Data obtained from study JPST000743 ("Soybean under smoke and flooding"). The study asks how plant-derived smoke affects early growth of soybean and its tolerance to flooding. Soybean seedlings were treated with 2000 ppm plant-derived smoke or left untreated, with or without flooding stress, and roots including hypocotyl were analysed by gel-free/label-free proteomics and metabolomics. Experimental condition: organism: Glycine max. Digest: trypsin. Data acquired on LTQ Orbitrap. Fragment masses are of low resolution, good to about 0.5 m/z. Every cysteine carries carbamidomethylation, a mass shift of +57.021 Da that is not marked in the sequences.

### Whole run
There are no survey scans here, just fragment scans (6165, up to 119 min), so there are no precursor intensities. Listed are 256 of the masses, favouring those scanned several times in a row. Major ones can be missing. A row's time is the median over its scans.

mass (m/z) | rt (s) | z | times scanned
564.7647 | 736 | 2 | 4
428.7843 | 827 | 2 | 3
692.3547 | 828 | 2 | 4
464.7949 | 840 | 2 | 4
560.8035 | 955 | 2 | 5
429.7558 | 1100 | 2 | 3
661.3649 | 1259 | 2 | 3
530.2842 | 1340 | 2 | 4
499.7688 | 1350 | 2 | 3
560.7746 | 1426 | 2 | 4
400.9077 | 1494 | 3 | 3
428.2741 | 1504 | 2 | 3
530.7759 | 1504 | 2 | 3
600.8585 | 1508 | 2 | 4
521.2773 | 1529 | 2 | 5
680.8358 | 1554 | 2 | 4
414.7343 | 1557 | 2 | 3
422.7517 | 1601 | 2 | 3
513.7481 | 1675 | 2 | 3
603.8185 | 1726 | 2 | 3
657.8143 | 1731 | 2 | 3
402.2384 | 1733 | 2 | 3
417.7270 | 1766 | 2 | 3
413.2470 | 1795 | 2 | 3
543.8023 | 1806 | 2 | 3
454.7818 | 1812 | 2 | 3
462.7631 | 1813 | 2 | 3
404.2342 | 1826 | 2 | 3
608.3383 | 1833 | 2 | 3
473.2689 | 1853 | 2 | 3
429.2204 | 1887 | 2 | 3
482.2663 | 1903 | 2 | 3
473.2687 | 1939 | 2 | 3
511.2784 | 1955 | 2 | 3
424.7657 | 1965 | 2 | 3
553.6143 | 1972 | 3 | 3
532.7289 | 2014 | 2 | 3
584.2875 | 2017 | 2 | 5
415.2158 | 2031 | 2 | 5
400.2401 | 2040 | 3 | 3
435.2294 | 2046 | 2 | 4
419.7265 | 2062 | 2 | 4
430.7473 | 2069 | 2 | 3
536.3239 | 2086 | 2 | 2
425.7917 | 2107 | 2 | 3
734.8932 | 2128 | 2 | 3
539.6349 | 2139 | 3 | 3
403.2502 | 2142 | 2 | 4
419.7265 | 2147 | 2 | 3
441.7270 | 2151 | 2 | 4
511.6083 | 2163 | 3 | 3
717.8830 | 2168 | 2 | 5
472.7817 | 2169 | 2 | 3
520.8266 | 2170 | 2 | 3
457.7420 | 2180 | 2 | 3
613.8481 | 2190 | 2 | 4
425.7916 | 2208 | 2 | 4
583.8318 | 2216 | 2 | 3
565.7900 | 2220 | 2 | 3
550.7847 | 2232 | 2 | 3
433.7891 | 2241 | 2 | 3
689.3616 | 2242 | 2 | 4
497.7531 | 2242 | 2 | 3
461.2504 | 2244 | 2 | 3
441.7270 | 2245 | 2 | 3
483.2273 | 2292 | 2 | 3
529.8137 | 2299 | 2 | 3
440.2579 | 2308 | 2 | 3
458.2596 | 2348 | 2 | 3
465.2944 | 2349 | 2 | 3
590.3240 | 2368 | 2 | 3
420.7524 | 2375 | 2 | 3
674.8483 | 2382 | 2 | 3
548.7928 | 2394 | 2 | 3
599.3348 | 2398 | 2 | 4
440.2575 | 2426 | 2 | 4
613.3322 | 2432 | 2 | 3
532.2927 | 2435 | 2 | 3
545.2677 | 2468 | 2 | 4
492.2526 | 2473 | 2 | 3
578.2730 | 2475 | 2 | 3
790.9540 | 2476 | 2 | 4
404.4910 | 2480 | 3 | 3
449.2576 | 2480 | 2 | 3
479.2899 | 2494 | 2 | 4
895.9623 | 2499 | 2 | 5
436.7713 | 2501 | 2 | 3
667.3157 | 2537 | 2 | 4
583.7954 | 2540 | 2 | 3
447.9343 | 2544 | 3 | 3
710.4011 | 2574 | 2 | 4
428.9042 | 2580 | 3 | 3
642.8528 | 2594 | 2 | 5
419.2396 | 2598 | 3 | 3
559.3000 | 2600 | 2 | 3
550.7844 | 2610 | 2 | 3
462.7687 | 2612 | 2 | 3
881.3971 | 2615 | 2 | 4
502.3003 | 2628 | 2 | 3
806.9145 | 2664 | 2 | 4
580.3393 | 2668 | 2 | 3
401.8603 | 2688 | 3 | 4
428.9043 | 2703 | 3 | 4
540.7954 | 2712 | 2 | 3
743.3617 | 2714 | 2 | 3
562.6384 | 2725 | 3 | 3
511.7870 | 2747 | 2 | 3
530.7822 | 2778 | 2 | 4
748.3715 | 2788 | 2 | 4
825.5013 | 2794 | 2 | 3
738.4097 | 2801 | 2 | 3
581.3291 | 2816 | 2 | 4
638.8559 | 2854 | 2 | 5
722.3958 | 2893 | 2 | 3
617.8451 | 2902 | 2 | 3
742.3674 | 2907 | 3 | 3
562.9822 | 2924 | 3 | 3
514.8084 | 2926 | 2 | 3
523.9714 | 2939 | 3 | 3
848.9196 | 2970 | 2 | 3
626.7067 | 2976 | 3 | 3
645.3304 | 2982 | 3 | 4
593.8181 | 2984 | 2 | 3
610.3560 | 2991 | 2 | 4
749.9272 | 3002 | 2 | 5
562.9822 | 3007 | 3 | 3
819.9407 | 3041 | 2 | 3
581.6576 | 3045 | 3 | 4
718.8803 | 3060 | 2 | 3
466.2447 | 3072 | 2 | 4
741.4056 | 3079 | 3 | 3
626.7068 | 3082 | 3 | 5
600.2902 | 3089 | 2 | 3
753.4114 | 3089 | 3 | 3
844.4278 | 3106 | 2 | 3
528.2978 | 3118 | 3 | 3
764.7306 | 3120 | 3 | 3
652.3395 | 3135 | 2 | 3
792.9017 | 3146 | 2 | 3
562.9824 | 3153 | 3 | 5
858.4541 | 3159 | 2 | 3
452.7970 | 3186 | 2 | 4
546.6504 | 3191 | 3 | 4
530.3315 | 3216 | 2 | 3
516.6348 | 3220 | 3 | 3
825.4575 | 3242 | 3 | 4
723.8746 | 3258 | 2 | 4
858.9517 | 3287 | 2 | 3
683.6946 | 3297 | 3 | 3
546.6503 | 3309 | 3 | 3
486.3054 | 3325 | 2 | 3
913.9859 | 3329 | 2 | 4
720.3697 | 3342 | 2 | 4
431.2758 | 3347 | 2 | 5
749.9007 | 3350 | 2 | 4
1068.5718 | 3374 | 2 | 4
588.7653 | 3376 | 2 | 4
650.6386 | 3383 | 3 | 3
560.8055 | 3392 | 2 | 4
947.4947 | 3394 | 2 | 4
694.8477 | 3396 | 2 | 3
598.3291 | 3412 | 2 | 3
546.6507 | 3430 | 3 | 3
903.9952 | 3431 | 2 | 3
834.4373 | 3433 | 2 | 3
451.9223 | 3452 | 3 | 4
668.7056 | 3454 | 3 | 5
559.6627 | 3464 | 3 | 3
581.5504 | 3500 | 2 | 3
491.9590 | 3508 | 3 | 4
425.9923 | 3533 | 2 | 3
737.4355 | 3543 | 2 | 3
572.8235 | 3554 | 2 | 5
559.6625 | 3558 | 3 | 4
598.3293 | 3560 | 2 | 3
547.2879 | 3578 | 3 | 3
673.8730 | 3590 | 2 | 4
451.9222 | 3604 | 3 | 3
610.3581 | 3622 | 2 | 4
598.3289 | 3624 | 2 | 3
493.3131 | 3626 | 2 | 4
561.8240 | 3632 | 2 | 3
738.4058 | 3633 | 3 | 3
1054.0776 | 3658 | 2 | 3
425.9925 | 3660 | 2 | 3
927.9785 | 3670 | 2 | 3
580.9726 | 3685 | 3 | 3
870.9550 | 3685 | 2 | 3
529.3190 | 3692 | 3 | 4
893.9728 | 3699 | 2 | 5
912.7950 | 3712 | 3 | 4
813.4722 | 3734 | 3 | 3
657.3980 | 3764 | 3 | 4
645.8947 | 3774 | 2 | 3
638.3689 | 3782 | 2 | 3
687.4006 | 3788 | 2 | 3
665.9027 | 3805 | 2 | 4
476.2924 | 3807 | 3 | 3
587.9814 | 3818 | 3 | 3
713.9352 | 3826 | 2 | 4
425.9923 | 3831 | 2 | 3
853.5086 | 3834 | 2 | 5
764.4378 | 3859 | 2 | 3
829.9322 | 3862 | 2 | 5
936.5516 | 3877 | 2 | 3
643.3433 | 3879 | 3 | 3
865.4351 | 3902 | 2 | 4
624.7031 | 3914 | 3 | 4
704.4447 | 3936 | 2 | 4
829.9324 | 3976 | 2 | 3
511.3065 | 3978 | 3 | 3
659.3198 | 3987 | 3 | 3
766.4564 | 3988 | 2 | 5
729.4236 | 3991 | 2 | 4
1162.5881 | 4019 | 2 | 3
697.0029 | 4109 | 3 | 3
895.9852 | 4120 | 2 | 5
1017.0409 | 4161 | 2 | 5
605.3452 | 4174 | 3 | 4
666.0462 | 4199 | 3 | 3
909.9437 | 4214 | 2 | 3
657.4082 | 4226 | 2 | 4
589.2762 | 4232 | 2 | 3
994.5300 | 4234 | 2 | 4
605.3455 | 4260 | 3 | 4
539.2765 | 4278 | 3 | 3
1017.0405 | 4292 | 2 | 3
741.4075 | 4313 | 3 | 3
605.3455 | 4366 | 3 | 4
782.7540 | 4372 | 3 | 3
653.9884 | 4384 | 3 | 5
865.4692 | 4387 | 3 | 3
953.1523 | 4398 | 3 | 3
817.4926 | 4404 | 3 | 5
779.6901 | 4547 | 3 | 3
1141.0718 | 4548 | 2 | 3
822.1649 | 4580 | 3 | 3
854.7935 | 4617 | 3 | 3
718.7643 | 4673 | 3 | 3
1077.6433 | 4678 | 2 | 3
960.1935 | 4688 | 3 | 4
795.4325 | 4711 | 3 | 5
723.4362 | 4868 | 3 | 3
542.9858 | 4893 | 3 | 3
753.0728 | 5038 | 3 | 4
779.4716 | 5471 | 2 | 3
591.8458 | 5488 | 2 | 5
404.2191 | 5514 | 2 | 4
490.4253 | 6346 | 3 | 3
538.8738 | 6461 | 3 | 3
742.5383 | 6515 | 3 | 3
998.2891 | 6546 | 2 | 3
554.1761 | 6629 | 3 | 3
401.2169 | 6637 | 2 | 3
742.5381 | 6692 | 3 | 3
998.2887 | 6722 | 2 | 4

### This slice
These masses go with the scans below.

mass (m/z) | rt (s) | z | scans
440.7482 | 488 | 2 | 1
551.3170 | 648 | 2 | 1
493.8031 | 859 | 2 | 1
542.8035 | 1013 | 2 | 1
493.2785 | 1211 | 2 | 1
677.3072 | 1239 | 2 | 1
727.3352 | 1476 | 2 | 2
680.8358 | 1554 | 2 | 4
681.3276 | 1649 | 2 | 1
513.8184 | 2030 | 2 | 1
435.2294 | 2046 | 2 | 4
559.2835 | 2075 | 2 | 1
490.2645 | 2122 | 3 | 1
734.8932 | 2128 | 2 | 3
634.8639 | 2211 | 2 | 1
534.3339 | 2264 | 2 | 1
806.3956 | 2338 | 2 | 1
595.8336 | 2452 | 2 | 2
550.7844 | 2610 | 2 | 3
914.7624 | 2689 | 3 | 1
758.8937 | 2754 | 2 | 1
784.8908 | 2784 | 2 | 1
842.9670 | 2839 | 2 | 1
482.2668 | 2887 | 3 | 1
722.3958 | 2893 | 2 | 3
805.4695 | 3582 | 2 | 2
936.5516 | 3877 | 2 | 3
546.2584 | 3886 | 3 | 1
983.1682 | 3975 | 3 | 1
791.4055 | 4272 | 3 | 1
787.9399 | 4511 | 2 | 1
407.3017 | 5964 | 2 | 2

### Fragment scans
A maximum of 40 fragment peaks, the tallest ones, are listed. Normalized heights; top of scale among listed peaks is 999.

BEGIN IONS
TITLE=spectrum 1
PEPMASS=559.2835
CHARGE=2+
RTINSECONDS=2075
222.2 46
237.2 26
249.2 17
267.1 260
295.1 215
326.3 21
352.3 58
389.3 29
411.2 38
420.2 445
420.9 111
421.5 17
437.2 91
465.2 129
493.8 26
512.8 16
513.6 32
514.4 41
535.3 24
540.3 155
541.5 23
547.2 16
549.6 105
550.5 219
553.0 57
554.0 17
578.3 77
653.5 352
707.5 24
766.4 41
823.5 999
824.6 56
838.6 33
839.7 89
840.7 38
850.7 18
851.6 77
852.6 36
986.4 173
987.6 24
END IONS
Marked peaks: {"411.2": "y3 +TYK", "540.3": "y4 +E", "653.5": "y5 +I", "766.4": "y6 +L", "823.5": "y7 +G", "986.4": "y8 +Y", "493.8": "y8^2+", "295.1": "b2 +MY", "352.3": "b3 +G", "465.2": "b4 +L", "578.3": "b5 +I", "707.5": "b6 +E", "267.1": "a2", "437.2": "a4", "550.5": "p-H2O^2+", "541.5": "y4 isotope", "824.6": "y7 isotope", "987.6": "y8 isotope"}
Candidate peptides:
- MYGLIETYK (prob. 0.99)

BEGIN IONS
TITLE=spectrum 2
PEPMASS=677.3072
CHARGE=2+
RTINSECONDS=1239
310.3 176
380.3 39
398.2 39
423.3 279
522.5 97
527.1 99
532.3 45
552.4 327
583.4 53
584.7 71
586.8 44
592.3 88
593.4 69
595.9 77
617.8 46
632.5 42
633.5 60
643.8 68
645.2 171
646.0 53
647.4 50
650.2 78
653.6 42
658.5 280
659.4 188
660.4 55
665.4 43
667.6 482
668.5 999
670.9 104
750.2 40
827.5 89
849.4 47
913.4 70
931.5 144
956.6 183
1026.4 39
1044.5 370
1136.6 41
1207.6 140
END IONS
Marked peaks: {"310.3": "y2 +YK", "423.3": "y3 +I", "522.5": "y4 +V", "827.5": "y7 +MSS", "956.6": "y8 +E", "552.4": "y9^2+ +M[Oxidation]", "595.9": "y10^2+ +S", "398.2": "b3 +YSM[Oxidation]", "527.1": "b4 +E", "931.5": "b8", "1044.5": "b9 +I", "1207.6": "b10 +Y", "380.3": "b3-H2O", "913.4": "b8-H2O", "1026.4": "b9-H2O", "668.5": "p-H2O^2+"}
Candidate peptides:
- YSM[Oxidation]EMSSVIYK (prob. 0.99)

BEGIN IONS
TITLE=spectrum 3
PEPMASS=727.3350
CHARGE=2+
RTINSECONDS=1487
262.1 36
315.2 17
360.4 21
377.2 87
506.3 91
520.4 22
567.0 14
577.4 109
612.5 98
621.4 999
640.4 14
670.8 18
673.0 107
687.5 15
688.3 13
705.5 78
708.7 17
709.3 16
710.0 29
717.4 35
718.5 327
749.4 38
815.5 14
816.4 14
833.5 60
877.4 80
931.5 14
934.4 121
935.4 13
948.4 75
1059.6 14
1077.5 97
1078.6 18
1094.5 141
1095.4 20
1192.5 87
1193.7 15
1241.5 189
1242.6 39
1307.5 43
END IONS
Marked peaks: {"262.1": "y2 +DK", "377.2": "y3 +D", "506.3": "y4 +E", "577.4": "y5 +A", "705.5": "y6 +Q", "833.5": "y7 +Q", "934.4": "y8 +T", "1094.5": "y9 +C", "1241.5": "y10 +F", "360.4": "b3 +LVF", "520.4": "b4 +C", "749.4": "b6 +TQ", "877.4": "b7 +Q", "948.4": "b8 +A", "1077.5": "b9 +E", "1192.5": "b10 +D", "1307.5": "b11 +D", "612.5": "y10-H2O^2+", "621.4": "b5 or y10^2+", "718.5": "p-H2O^2+", "935.4": "y8 isotope", "1078.6": "b9 isotope", "1095.4": "y9 isotope", "1193.7": "b10 isotope", "1242.6": "y10 isotope"}
Candidate peptides:
- LVFCTQQAEDDK (prob. 0.99)

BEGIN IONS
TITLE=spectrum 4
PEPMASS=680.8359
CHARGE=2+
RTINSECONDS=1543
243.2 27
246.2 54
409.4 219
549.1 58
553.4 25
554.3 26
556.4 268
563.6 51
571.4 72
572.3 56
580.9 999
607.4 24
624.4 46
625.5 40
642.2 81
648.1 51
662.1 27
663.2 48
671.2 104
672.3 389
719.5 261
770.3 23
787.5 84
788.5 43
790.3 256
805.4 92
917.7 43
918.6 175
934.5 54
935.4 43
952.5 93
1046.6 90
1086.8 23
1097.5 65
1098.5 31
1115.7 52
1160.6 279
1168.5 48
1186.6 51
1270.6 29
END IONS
Marked peaks: {"246.2": "y2 +AR", "409.4": "y3 +Y", "556.4": "y4 +F", "719.5": "y5 +Y", "790.3": "y6 +A", "918.6": "y7 +Q", "1046.6": "y8 +Q", "1160.6": "y9 +N", "580.9": "y9^2+", "571.4": "b5", "642.2": "b6 +A", "805.4": "b7 +Y", "952.5": "b8 +F", "1115.7": "b9 +Y", "1186.6": "b10 +A", "553.4": "b5-H2O", "554.3": "b5-NH3", "624.4": "b6-H2O", "787.5": "b7-H2O", "934.5": "b8-H2O", "1097.5": "b9-H2O", "1168.5": "b10-H2O", "672.3": "p-H2O^2+"}
Candidate peptides:
- TVNQQAYFYAR (prob. 0.99)

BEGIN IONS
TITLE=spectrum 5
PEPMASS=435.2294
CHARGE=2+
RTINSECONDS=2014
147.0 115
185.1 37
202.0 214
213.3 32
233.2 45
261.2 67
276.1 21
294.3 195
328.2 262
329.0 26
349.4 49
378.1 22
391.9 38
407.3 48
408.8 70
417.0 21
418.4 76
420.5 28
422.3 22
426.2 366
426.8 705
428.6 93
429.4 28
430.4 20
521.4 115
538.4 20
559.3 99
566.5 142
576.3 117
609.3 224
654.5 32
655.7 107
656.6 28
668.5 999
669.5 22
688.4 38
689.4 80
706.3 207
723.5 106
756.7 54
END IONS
Marked peaks: {"147.0": "y1 +K", "294.3": "y2 +F", "407.3": "y3 +I", "521.4": "y4 +N", "261.2": "y4^2+", "668.5": "y5 +F", "391.9": "y6^2+ +N", "202.0": "b2 +SN", "349.4": "b3 +F", "576.3": "b5 +NI", "723.5": "b6 +F", "185.1": "b2-NH3", "559.3": "b5-NH3", "706.3": "b6-NH3", "426.2": "p-H2O^2+", "669.5": "y5 isotope"}
Candidate peptides:
- SNFNIFK (prob. 0.99)

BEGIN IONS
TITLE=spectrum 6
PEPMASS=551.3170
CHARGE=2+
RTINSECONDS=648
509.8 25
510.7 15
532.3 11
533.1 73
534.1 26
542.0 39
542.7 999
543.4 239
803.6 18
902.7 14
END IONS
Marked peaks: {"542.7": "p-H2O^2+"}
Candidate peptides:
- QAVTEANLKK (prob. 0.60)

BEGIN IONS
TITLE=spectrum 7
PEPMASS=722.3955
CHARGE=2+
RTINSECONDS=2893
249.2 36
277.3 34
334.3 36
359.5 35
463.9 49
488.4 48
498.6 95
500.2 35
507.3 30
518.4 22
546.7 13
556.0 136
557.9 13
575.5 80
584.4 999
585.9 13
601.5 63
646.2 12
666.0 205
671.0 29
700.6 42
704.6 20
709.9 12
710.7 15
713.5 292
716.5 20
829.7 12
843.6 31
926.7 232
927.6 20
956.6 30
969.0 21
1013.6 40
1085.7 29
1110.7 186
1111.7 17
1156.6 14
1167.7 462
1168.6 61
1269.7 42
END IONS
Marked peaks: {"359.5": "y3 +ALR", "488.4": "y4 +E", "601.5": "y5 +L", "700.6": "y6 +V", "926.7": "y8 +PE", "463.9": "y8^2+", "1013.6": "y9 +S", "507.3": "y9^2+", "1110.7": "y10 +P", "556.0": "y10^2+", "1167.7": "y11 +G", "666.0": "y12^2+ +Y", "277.3": "b2 +IY", "334.3": "b3 +G", "518.4": "b5 +PS", "843.6": "b8 +PEV", "956.6": "b9 +L", "1085.7": "b10 +E", "1156.6": "b11 +A", "1269.7": "b12 +L", "498.6": "y9-H2O^2+", "575.5": "y11-H2O^2+", "500.2": "b5-H2O", "249.2": "a2", "716.5": "a7", "584.4": "y11^2+ or y5-NH3", "713.5": "p-H2O^2+", "927.6": "y8 isotope", "1111.7": "y10 isotope", "1168.6": "y11 isotope"}
Candidate peptides:
- IYGPSPEVLEALR (prob. 0.99)

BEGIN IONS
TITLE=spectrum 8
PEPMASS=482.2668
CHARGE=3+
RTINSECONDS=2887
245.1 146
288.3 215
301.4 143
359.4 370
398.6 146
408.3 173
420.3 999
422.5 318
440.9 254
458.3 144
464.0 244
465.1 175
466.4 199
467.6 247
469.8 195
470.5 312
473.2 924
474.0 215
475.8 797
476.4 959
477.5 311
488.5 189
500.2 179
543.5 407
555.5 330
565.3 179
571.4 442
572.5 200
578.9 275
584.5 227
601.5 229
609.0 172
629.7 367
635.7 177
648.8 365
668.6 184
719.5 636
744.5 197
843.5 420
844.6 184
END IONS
Marked peaks: {"288.3": "y2 +LR", "359.4": "y3 +A", "488.5": "y4 +E", "601.5": "y5 +L", "301.4": "y5^2+", "464.0": "y8^2+ +PEV", "744.5": "b7", "843.5": "b8 +V", "422.5": "b8^2+", "543.5": "b10^2+ +LE", "578.9": "b11^2+ +A", "635.7": "b12^2+ +L", "584.5": "y11^2+ or y5-NH3", "844.6": "b8 isotope"}
Candidate peptides:
- IYGPSPEVLEALR isolated at M+1 (prob. 0.99)

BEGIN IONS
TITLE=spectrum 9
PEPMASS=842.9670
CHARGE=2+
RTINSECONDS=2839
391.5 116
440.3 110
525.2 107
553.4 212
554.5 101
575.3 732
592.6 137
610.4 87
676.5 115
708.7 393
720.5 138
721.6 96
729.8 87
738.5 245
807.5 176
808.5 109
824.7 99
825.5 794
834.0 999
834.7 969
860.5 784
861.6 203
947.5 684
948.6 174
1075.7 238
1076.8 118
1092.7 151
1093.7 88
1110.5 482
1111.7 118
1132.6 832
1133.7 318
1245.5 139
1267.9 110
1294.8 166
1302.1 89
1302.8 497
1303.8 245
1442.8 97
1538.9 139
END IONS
Marked peaks: {"391.5": "y3 +PFK", "575.3": "y5 +PS", "676.5": "y6 +T", "860.5": "y8 +PS", "947.5": "y9 +S", "1075.7": "y10 +Q", "1132.6": "y11 +G", "1245.5": "y12 +L", "1302.8": "y13 +G", "708.7": "y14^2+ +I", "440.3": "b5", "553.4": "b6 +L", "610.4": "b7 +G", "738.5": "b8 +Q", "825.5": "b9 +S", "1110.5": "b12 +PST", "1294.8": "b14 +PS", "1538.9": "b16 +PF", "592.6": "b7-H2O", "720.5": "b8-H2O", "807.5": "b9-H2O", "1092.7": "b12-H2O", "834.0": "p-H2O^2+", "554.5": "b6 isotope", "861.6": "y8 isotope", "948.6": "y9 isotope", "1076.8": "y10 isotope", "1093.7": "b12-H2O isotope", "1111.7": "b12 isotope", "1133.7": "y11 isotope", "1303.8": "y13 isotope"}
Candidate peptides:
- VGLIGLGQSPSTPSPFK (prob. 0.99)

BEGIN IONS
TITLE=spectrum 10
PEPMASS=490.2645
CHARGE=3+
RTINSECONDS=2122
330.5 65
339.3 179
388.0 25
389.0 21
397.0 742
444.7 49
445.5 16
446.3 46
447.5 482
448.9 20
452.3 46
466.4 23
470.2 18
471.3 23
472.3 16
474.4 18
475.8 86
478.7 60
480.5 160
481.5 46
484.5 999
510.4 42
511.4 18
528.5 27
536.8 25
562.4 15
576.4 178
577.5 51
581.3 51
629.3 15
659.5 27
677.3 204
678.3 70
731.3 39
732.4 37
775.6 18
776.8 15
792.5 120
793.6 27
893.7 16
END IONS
Marked peaks: {"510.4": "y4", "581.3": "y5 +A", "792.5": "y7 +PN", "447.5": "y8^2+ +T", "576.4": "b5", "444.7": "b8^2+ +TPN", "480.5": "b9^2+ +A", "536.8": "b10^2+ +L", "339.3": "b6^2+ or y6-H2O^2+", "397.0": "y7^2+ or y3", "677.3": "b6 or y12^2+", "484.5": "p-H2O^3+", "511.4": "y4 isotope", "577.5": "b5 isotope", "793.6": "y7 isotope"}
Candidate peptides:
- DPHLITPNALSYK (prob. 0.99)

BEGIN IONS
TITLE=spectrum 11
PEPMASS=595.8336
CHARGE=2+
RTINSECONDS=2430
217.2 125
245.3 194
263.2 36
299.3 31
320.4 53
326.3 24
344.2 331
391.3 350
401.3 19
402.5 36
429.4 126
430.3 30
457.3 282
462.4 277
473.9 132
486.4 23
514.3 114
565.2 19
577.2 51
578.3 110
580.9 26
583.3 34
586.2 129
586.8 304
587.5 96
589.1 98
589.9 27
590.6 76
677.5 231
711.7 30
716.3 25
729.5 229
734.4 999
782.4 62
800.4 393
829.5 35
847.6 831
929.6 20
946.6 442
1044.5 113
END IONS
Marked peaks: {"391.3": "y3 +PFK", "462.4": "y4 +A", "677.5": "y6 +SQ", "734.4": "y7 +G", "847.6": "y8 +I", "946.6": "y9 +V", "473.9": "y9^2+", "245.3": "b2 +ML", "344.2": "b3 +V", "457.3": "b4 +I", "514.3": "b5 +G", "729.5": "b7 +SQ", "800.4": "b8 +A", "1044.5": "b10 +PF", "716.3": "y7-H2O", "829.5": "y8-H2O", "929.6": "y9-NH3", "326.3": "b3-H2O", "583.3": "b6-H2O", "782.4": "b8-H2O", "217.2": "a2", "429.4": "a4", "486.4": "a5", "586.8": "p-H2O^2+"}
Candidate peptides:
- MLVIGSQAPFK (prob. 0.99)

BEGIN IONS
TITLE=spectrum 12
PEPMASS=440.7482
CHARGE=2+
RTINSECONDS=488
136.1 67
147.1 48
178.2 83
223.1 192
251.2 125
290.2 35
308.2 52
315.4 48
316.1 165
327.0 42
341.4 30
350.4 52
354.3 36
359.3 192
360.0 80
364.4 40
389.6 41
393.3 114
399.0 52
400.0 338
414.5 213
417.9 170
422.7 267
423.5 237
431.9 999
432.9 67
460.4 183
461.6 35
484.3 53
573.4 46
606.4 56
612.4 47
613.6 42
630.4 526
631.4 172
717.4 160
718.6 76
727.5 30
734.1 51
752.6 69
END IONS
Marked peaks: {"147.1": "y1 +K", "460.4": "y4 +ANK", "573.4": "y5 +L", "630.4": "y6 +G", "316.1": "y6^2+", "717.4": "y7 +S", "359.3": "y7^2+", "251.2": "b2 +YS", "308.2": "b3 +G", "606.4": "b6 +LAN", "612.4": "y6-H2O", "290.2": "b3-H2O", "223.1": "a2", "393.3": "a4", "431.9": "p-H2O^2+", "461.6": "y4 isotope", "631.4": "y6 isotope", "718.6": "y7 isotope"}
Candidate peptides:
- YSGLANKK (prob. 0.99)

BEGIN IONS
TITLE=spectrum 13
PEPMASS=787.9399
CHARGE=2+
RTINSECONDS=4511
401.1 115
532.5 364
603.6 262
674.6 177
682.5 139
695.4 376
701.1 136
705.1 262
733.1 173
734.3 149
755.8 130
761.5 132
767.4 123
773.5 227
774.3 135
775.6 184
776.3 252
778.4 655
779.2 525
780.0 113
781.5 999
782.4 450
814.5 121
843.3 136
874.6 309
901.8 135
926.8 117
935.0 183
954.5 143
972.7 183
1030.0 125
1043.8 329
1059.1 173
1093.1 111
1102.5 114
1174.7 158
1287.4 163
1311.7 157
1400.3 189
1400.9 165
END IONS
Marked peaks: {"532.5": "y4", "603.6": "y5 +A", "674.6": "y6 +A", "761.5": "y7 +S", "874.6": "y8 +L", "695.4": "y13^2+", "814.5": "b8", "901.8": "b9 +S", "972.7": "b10 +A", "1043.8": "b11 +A", "1174.7": "b12 +M", "1400.9": "b14 +LL", "954.5": "b10-H2O"}
Candidate peptides:
- ANPFATVLSAAMLLR (prob. 0.99)

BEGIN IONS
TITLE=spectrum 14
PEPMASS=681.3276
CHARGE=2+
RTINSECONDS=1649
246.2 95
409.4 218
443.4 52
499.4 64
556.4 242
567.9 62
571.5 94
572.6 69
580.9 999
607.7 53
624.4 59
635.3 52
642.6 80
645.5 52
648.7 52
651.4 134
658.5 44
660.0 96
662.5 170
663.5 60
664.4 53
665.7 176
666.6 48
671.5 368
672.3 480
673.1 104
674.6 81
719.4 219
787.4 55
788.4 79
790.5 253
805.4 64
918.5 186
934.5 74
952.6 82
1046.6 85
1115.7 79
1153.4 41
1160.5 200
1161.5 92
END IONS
Marked peaks: {"246.2": "y2 +AR", "409.4": "y3 +Y", "556.4": "y4 +F", "719.4": "y5 +Y", "790.5": "y6 +A", "918.5": "y7 +Q", "1046.6": "y8 +Q", "1160.5": "y9 +N", "580.9": "y9^2+", "443.4": "b4", "571.5": "b5 +Q", "642.6": "b6 +A", "805.4": "b7 +Y", "952.6": "b8 +F", "1115.7": "b9 +Y", "624.4": "b6-H2O", "787.4": "b7-H2O", "788.4": "b7-NH3", "934.5": "b8-H2O", "672.3": "p-H2O^2+", "1161.5": "y9 isotope"}
Candidate peptides:
- TVNQQAYFYAR isolated at M+1 (prob. 0.90)

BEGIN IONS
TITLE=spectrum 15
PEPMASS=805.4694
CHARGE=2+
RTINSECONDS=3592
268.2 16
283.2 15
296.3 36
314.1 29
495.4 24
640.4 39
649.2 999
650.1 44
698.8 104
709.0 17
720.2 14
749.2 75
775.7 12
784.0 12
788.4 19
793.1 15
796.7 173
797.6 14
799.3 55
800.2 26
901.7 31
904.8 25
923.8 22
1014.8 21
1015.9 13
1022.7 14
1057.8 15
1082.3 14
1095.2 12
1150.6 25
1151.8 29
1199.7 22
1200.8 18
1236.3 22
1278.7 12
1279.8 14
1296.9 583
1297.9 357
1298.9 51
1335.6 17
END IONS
Marked peaks: {"901.7": "y7", "1014.8": "y8 +L", "1199.7": "y10 +GQ", "1296.9": "y11 +P", "649.2": "y11^2+", "698.8": "y12^2+ +V", "749.2": "y13^2+ +T", "314.1": "b3 +[Acetyl]-ATV", "296.3": "b3-H2O", "796.7": "p-H2O^2+", "1015.9": "y8 isotope", "1200.8": "y10 isotope", "1297.9": "y11 isotope"}
Candidate peptides:
- [Acetyl]-ATVPGQLVWEIVKK (prob. 0.99)

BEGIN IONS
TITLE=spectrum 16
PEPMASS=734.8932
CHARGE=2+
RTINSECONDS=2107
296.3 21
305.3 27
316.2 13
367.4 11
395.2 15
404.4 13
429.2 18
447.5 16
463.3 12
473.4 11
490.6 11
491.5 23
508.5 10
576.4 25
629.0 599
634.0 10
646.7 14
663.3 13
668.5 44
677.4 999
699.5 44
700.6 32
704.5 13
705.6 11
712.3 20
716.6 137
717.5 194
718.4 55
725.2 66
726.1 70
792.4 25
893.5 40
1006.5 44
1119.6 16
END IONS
Marked peaks: {"792.4": "y7", "893.5": "y8 +T", "1006.5": "y9 +I", "629.0": "y11^2+ +HL", "463.3": "b4", "576.4": "b5 +I", "677.4": "b6 +T", "668.5": "y12-H2O^2+", "726.1": "p-H2O^2+"}
Candidate peptides:
- DPHLITPNALSYK (prob. 0.90)

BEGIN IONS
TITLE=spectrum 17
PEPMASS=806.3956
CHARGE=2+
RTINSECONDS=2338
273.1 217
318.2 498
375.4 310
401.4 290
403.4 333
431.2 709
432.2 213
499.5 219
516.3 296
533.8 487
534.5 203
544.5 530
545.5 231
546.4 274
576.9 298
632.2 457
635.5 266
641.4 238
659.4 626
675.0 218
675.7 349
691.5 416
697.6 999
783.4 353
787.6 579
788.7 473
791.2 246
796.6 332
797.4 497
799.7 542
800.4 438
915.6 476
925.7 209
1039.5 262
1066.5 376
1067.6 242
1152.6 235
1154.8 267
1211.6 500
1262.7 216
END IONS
Marked peaks: {"697.6": "y5", "925.7": "y7 +ID", "1039.5": "y8 +N", "1154.8": "y9 +D", "1211.6": "y10 +G", "691.5": "y12^2+ +AV", "401.4": "b4", "800.4": "b8", "915.6": "b9 +D", "797.4": "p-H2O^2+"}
Candidate peptides:
- VMAVGDNIDPYYVR (prob. 0.99)

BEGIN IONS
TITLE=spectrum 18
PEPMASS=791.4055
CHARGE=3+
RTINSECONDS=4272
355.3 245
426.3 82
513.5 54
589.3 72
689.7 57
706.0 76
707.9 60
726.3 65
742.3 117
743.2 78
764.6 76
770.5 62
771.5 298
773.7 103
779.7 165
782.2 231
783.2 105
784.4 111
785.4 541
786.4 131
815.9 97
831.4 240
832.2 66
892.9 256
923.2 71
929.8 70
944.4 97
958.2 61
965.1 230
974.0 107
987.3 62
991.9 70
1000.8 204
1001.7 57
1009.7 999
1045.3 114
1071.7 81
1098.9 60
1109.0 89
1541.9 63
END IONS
Marked peaks: {"355.3": "y3 +AQH", "426.3": "y4 +A", "589.3": "y5 +Y", "831.4": "y7 +NQ", "944.4": "y8 +I", "815.9": "y15^2+", "929.8": "y17^2+ +QV", "1071.7": "y20^2+ +NVA", "742.3": "b7", "1541.9": "b15", "771.5": "b15^2+", "892.9": "b17^2+ +NQ", "974.0": "b18^2+ +Y", "1009.7": "b19^2+ +A", "1045.3": "b20^2+ +A", "1109.0": "b21^2+ +Q", "706.0": "b14-H2O^2+", "1000.8": "b19-H2O^2+", "965.1": "y18^2+ or b18-H2O^2+", "785.4": "p-H2O^3+"}
Candidate peptides:
- MVNVAQVTSNALSLINQYAAQH (prob. 0.90)

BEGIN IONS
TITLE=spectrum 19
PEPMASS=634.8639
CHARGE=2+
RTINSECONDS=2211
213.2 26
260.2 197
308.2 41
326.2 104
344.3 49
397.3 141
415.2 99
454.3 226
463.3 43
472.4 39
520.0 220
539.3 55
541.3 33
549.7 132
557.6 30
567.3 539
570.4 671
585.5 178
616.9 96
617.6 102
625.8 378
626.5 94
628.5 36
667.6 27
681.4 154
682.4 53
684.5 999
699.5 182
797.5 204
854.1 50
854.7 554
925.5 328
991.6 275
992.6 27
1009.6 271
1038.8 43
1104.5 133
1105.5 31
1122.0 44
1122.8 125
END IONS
Marked peaks: {"260.2": "y2 +IK", "570.4": "y5 +PNV", "684.5": "y6 +N", "797.5": "y7 +L", "854.7": "y8 +G", "925.5": "y9 +A", "463.3": "y9^2+", "1038.8": "y10 +I", "520.0": "y10^2+", "344.3": "b3 +ETI", "415.2": "b4 +A", "472.4": "b5 +G", "585.5": "b6 +L", "699.5": "b7 +N", "1009.6": "b10 +PNV", "667.6": "y6-NH3", "213.2": "b2-H2O", "326.2": "b3-H2O", "397.3": "b4-H2O", "454.3": "b5-H2O", "567.3": "b6-H2O", "681.4": "b7-H2O", "991.6": "b10-H2O", "1104.5": "b11-H2O", "1122.8": "b11 or y11-NH3", "625.8": "p-H2O^2+"}
Candidate peptides:
- ETIAGLNPNVIK (prob. 0.99)

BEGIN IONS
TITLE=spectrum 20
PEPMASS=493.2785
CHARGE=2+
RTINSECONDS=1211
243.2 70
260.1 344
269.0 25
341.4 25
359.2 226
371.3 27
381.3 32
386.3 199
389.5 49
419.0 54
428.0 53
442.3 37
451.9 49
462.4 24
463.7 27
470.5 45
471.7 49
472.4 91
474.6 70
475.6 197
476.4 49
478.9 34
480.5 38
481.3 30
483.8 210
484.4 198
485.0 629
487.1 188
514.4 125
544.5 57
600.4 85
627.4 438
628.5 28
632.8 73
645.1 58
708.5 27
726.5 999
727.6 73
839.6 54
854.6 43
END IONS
Marked peaks: {"386.3": "y4", "514.4": "y5 +Q", "627.4": "y6 +L", "726.5": "y7 +V", "854.6": "y8 +Q", "428.0": "y8^2+", "260.1": "b2 +MQ", "359.2": "b3 +V", "472.4": "b4 +L", "600.4": "b5 +Q", "839.6": "b8 +PAA", "708.5": "y7-H2O", "243.2": "b2-NH3", "341.4": "b3-H2O", "484.4": "p-H2O^2+", "628.5": "y6 isotope", "727.6": "y7 isotope"}
Candidate peptides:
- MQVLQPAAK (prob. 0.99)

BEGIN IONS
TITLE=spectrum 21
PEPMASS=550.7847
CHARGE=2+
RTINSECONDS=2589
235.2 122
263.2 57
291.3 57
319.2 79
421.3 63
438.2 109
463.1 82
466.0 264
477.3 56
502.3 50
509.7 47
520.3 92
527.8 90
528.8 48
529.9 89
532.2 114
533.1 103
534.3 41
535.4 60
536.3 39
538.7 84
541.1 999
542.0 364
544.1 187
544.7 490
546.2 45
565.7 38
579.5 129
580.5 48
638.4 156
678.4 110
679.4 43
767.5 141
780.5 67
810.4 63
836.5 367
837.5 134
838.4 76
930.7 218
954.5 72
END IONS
Marked peaks: {"291.3": "y3 +GSK", "438.2": "y4 +F", "638.4": "y6 +SL", "767.5": "y7 +E", "930.7": "y8 +Y", "466.0": "y8^2+", "810.4": "b7", "954.5": "b9 +GS", "421.3": "y4-NH3"}
Candidate peptides:
- GLYESLFGSK (prob. 0.99)

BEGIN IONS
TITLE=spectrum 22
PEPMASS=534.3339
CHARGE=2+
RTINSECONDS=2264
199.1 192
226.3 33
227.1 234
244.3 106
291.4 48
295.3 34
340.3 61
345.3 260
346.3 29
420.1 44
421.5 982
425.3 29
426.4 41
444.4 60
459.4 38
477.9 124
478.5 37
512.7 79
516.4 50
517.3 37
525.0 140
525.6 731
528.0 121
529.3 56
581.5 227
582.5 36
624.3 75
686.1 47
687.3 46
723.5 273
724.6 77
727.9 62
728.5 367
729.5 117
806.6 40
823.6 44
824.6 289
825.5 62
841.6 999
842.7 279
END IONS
Marked peaks: {"244.3": "y2 +PK", "345.3": "y3 +T", "444.4": "y4 +V", "581.5": "y5 +H", "291.4": "y5^2+", "728.5": "y6 +F", "841.6": "y7 +L", "421.5": "y7^2+", "477.9": "y8^2+ +I", "340.3": "b3 +LIL", "624.3": "b5 +FH", "723.5": "b6 +V", "824.6": "b7 +T", "226.3": "y2-H2O", "426.4": "y4-H2O", "823.6": "y7-H2O", "806.6": "b7-H2O", "199.1": "a2", "227.1": "b2 or y2-NH3", "525.6": "p-H2O^2+", "582.5": "y5 isotope", "724.6": "b6 isotope", "729.5": "y6 isotope", "825.5": "b7 isotope", "842.7": "y7 isotope"}
Candidate peptides:
- LILFHVTPK (prob. 0.99)

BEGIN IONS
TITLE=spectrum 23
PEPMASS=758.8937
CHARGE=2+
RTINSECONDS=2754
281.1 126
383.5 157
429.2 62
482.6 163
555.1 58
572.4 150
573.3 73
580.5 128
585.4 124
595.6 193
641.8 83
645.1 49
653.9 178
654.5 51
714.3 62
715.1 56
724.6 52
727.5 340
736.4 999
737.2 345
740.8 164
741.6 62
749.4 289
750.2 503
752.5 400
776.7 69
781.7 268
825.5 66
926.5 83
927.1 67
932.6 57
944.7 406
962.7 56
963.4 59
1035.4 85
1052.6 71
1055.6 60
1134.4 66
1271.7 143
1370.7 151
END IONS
Marked peaks: {"383.5": "y3 +HVK", "482.6": "y4 +V", "595.6": "y5 +L", "724.6": "y6 +E", "781.7": "y7 +G", "944.7": "y8 +Y", "580.5": "y10^2+ +SQ", "653.9": "y11^2+ +F", "736.4": "b6", "1035.4": "b9 +GEL", "1134.4": "b10 +V", "1271.7": "b11 +H", "1370.7": "b12 +V", "926.5": "y8-H2O", "1055.6": "y9-NH3", "645.1": "y11-H2O^2+", "750.2": "p-H2O^2+", "737.2": "b6 isotope"}
Candidate peptides:
- [Gln->pyro-Glu]-QVFSQYGELVHVK (prob. 0.99)

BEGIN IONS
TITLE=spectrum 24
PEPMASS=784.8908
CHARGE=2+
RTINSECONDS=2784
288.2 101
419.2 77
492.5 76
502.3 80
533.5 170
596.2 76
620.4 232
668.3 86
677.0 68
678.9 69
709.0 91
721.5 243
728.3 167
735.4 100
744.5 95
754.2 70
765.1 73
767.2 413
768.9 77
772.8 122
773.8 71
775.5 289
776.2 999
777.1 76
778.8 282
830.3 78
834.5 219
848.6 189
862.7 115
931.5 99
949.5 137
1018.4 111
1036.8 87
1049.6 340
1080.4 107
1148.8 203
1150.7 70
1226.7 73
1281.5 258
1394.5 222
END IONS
Marked peaks: {"288.2": "y2 +IR", "419.2": "y3 +M", "533.5": "y4 +N", "620.4": "y5 +S", "721.5": "y6 +T", "834.5": "y7 +L", "1049.6": "y10 +GSA", "1148.8": "y11 +V", "677.0": "y13^2+ +GF", "735.4": "b8", "848.6": "b9 +L", "949.5": "b10 +T", "1036.8": "b11 +S", "1150.7": "b12 +N", "1281.5": "b13 +M", "1394.5": "b14 +I", "502.3": "b5-H2O", "830.3": "b9-H2O", "931.5": "b10-H2O", "1018.4": "b11-H2O", "492.5": "a5", "776.2": "p-H2O^2+"}
Candidate peptides:
- DTGFVGSALTSNMIR (prob. 0.99)

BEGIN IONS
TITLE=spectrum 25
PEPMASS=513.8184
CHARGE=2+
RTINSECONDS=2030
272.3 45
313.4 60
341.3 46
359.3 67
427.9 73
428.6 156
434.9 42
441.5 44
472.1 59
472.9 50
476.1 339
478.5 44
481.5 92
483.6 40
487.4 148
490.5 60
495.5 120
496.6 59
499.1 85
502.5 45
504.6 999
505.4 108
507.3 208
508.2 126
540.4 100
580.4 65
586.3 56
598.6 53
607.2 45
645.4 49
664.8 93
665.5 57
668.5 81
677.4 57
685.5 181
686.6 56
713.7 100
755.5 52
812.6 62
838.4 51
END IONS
Marked peaks: {"272.3": "y2 +PR", "359.3": "y3 +S", "487.4": "y5 +GA", "812.6": "y8 +ILV", "540.4": "b5", "668.5": "b7 +GA", "755.5": "b8 +S", "504.6": "p-H2O^2+"}
Candidate peptides:
- TLILVGASPR (prob. 0.98)

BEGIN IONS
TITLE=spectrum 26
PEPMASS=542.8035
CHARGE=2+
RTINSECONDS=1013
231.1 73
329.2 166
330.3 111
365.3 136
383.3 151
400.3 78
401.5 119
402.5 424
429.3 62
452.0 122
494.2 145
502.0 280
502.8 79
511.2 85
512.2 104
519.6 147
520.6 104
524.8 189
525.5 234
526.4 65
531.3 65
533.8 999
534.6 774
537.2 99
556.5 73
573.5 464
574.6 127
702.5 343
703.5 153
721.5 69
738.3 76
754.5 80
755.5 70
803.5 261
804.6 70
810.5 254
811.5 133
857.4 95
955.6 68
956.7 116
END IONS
Marked peaks: {"573.5": "y5", "702.5": "y6 +E", "803.5": "y7 +T", "402.5": "y7^2+", "452.0": "y8^2+ +V", "383.3": "b4", "512.2": "b5 +E", "810.5": "b8 +ANL", "556.5": "y5-NH3", "955.6": "y9-H2O", "956.7": "y9-NH3", "365.3": "b4-H2O", "494.2": "b5-H2O", "533.8": "p-H2O^2+", "574.6": "y5 isotope", "703.5": "y6 isotope", "804.6": "y7 isotope", "811.5": "b8 isotope"}
Candidate peptides:
- [Gln->pyro-Glu]-QAVTEANLKK (prob. 0.99)

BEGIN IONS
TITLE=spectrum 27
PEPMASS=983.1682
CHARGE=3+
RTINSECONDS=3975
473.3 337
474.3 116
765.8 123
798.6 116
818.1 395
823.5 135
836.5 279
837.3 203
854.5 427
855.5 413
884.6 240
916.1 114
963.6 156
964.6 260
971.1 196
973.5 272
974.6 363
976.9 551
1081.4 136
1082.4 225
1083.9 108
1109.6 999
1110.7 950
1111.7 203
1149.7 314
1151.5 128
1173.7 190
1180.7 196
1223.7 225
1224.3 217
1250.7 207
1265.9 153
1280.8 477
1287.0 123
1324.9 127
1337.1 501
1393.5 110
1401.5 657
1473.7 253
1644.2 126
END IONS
Marked peaks: {"1151.5": "y9", "884.6": "y14^2+", "1083.9": "y18^2+", "1081.4": "b10", "1180.7": "b11 +V", "963.6": "b17^2+", "1173.7": "b20^2+ +QEY", "1224.3": "b21^2+ +T", "1280.8": "b22^2+ +L", "1337.1": "b23^2+ +L", "1401.5": "b24^2+ +Q"}
Candidate peptides:
- VFSHPDVVAEVPWYGIEQEYTLLQK (prob. 0.90)

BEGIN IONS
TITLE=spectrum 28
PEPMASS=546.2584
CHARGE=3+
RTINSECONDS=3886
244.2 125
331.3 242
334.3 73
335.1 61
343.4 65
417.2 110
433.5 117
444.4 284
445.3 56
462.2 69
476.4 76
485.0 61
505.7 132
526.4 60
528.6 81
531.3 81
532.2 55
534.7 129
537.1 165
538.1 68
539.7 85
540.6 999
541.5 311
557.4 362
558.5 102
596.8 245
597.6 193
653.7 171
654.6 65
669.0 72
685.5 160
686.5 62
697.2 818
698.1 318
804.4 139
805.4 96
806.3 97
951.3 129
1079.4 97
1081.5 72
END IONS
Marked peaks: nothing assigned
Candidate peptides: unidentified

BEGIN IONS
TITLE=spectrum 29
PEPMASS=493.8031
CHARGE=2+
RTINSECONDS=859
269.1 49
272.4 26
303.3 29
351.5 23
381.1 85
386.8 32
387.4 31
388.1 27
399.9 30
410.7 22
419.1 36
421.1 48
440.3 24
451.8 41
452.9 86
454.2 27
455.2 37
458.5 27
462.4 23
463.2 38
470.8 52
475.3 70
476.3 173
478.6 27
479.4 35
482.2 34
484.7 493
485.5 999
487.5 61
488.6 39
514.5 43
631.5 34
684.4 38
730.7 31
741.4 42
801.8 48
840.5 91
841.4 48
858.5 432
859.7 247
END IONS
Marked peaks: {"303.3": "y3 +GVK", "631.5": "y6 +NTL", "858.5": "y9 +GAV", "684.4": "b7", "741.4": "b8 +G", "840.5": "b9 +V", "484.7": "p-H2O^2+", "841.4": "b9 isotope", "859.7": "y9 isotope"}
Candidate peptides:
- KGAVNTLGVK (prob. 0.99)

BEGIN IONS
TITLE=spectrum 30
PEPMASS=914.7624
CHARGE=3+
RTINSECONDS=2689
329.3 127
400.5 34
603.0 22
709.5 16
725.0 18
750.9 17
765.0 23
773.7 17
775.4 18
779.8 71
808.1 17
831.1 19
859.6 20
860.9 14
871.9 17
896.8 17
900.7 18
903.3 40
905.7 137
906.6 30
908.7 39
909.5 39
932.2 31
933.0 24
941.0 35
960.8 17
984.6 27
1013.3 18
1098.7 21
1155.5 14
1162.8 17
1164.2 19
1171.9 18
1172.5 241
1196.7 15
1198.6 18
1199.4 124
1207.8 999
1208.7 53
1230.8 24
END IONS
Marked peaks: {"329.3": "y3 +PGR", "400.5": "y4 +A", "941.0": "b16^2+", "984.6": "b17^2+ +S", "1098.7": "b20^2+ +GGN", "1172.5": "b21^2+ +F", "1207.8": "b22^2+ +A"}
Candidate peptides:
- HWVTLNEPYGYSVNGYSGGNFAPGR (prob. 0.90)

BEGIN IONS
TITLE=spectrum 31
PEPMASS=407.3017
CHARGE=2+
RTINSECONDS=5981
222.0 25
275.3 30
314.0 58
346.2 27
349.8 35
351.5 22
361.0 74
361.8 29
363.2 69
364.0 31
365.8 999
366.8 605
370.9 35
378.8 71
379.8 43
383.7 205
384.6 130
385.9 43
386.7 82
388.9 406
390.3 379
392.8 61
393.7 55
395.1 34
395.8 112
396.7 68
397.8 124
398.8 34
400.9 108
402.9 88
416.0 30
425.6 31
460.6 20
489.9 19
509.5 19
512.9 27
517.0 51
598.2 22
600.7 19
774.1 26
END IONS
Marked peaks: nothing assigned
Candidate peptides: no reliable match

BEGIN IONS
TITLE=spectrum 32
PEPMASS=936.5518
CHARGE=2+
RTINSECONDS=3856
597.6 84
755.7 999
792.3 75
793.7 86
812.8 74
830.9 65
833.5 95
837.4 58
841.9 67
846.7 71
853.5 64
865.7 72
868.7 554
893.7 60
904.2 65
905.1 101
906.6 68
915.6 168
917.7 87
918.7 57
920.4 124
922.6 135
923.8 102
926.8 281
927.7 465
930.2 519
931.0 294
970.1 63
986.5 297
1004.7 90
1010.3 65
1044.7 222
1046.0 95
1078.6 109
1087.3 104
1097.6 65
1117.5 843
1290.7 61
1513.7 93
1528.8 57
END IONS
Marked peaks: {"755.7": "y7", "868.7": "y8 +I", "1097.6": "y11 +ASA", "1004.7": "b11", "1117.5": "b12 +I", "922.6": "y9-NH3", "915.6": "b10-H2O", "986.5": "b11-H2O", "927.7": "p-H2O^2+"}
Candidate peptides:
- YAVVSAIAASAIPSLVLAR (prob. 0.90)

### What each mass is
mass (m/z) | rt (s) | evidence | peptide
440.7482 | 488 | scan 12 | YSGLANKK
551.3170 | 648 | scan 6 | QAVTEANLKK (uncertain)
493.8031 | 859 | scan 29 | KGAVNTLGVK
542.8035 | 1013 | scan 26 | [Gln->pyro-Glu]-QAVTEANLKK
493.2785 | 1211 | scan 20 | MQVLQPAAK
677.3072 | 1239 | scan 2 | YSM[Oxidation]EMSSVIYK
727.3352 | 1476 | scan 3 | LVFCTQQAEDDK
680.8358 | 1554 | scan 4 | TVNQQAYFYAR
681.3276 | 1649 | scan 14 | TVNQQAYFYAR isolated at M+1
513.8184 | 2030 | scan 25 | TLILVGASPR
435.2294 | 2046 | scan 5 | SNFNIFK
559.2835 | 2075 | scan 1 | MYGLIETYK
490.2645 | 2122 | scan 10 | DPHLITPNALSYK
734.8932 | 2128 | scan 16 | DPHLITPNALSYK
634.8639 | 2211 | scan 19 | ETIAGLNPNVIK
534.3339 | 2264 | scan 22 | LILFHVTPK
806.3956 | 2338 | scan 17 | VMAVGDNIDPYYVR
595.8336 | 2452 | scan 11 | MLVIGSQAPFK
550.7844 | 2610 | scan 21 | GLYESLFGSK
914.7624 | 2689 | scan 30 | HWVTLNEPYGYSVNGYSGGNFAPGR
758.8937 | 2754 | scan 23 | [Gln->pyro-Glu]-QVFSQYGELVHVK
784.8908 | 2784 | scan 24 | DTGFVGSALTSNMIR
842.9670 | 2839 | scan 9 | VGLIGLGQSPSTPSPFK
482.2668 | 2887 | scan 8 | IYGPSPEVLEALR isolated at M+1
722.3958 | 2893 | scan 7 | IYGPSPEVLEALR
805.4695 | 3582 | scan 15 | [Acetyl]-ATVPGQLVWEIVKK
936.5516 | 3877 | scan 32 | YAVVSAIAASAIPSLVLAR
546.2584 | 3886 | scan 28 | unlabelled
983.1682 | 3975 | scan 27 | VFSHPDVVAEVPWYGIEQEYTLLQK
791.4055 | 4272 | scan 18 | MVNVAQVTSNALSLINQYAAQH
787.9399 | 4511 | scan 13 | ANPFATVLSAAMLLR
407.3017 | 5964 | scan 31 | unlabelled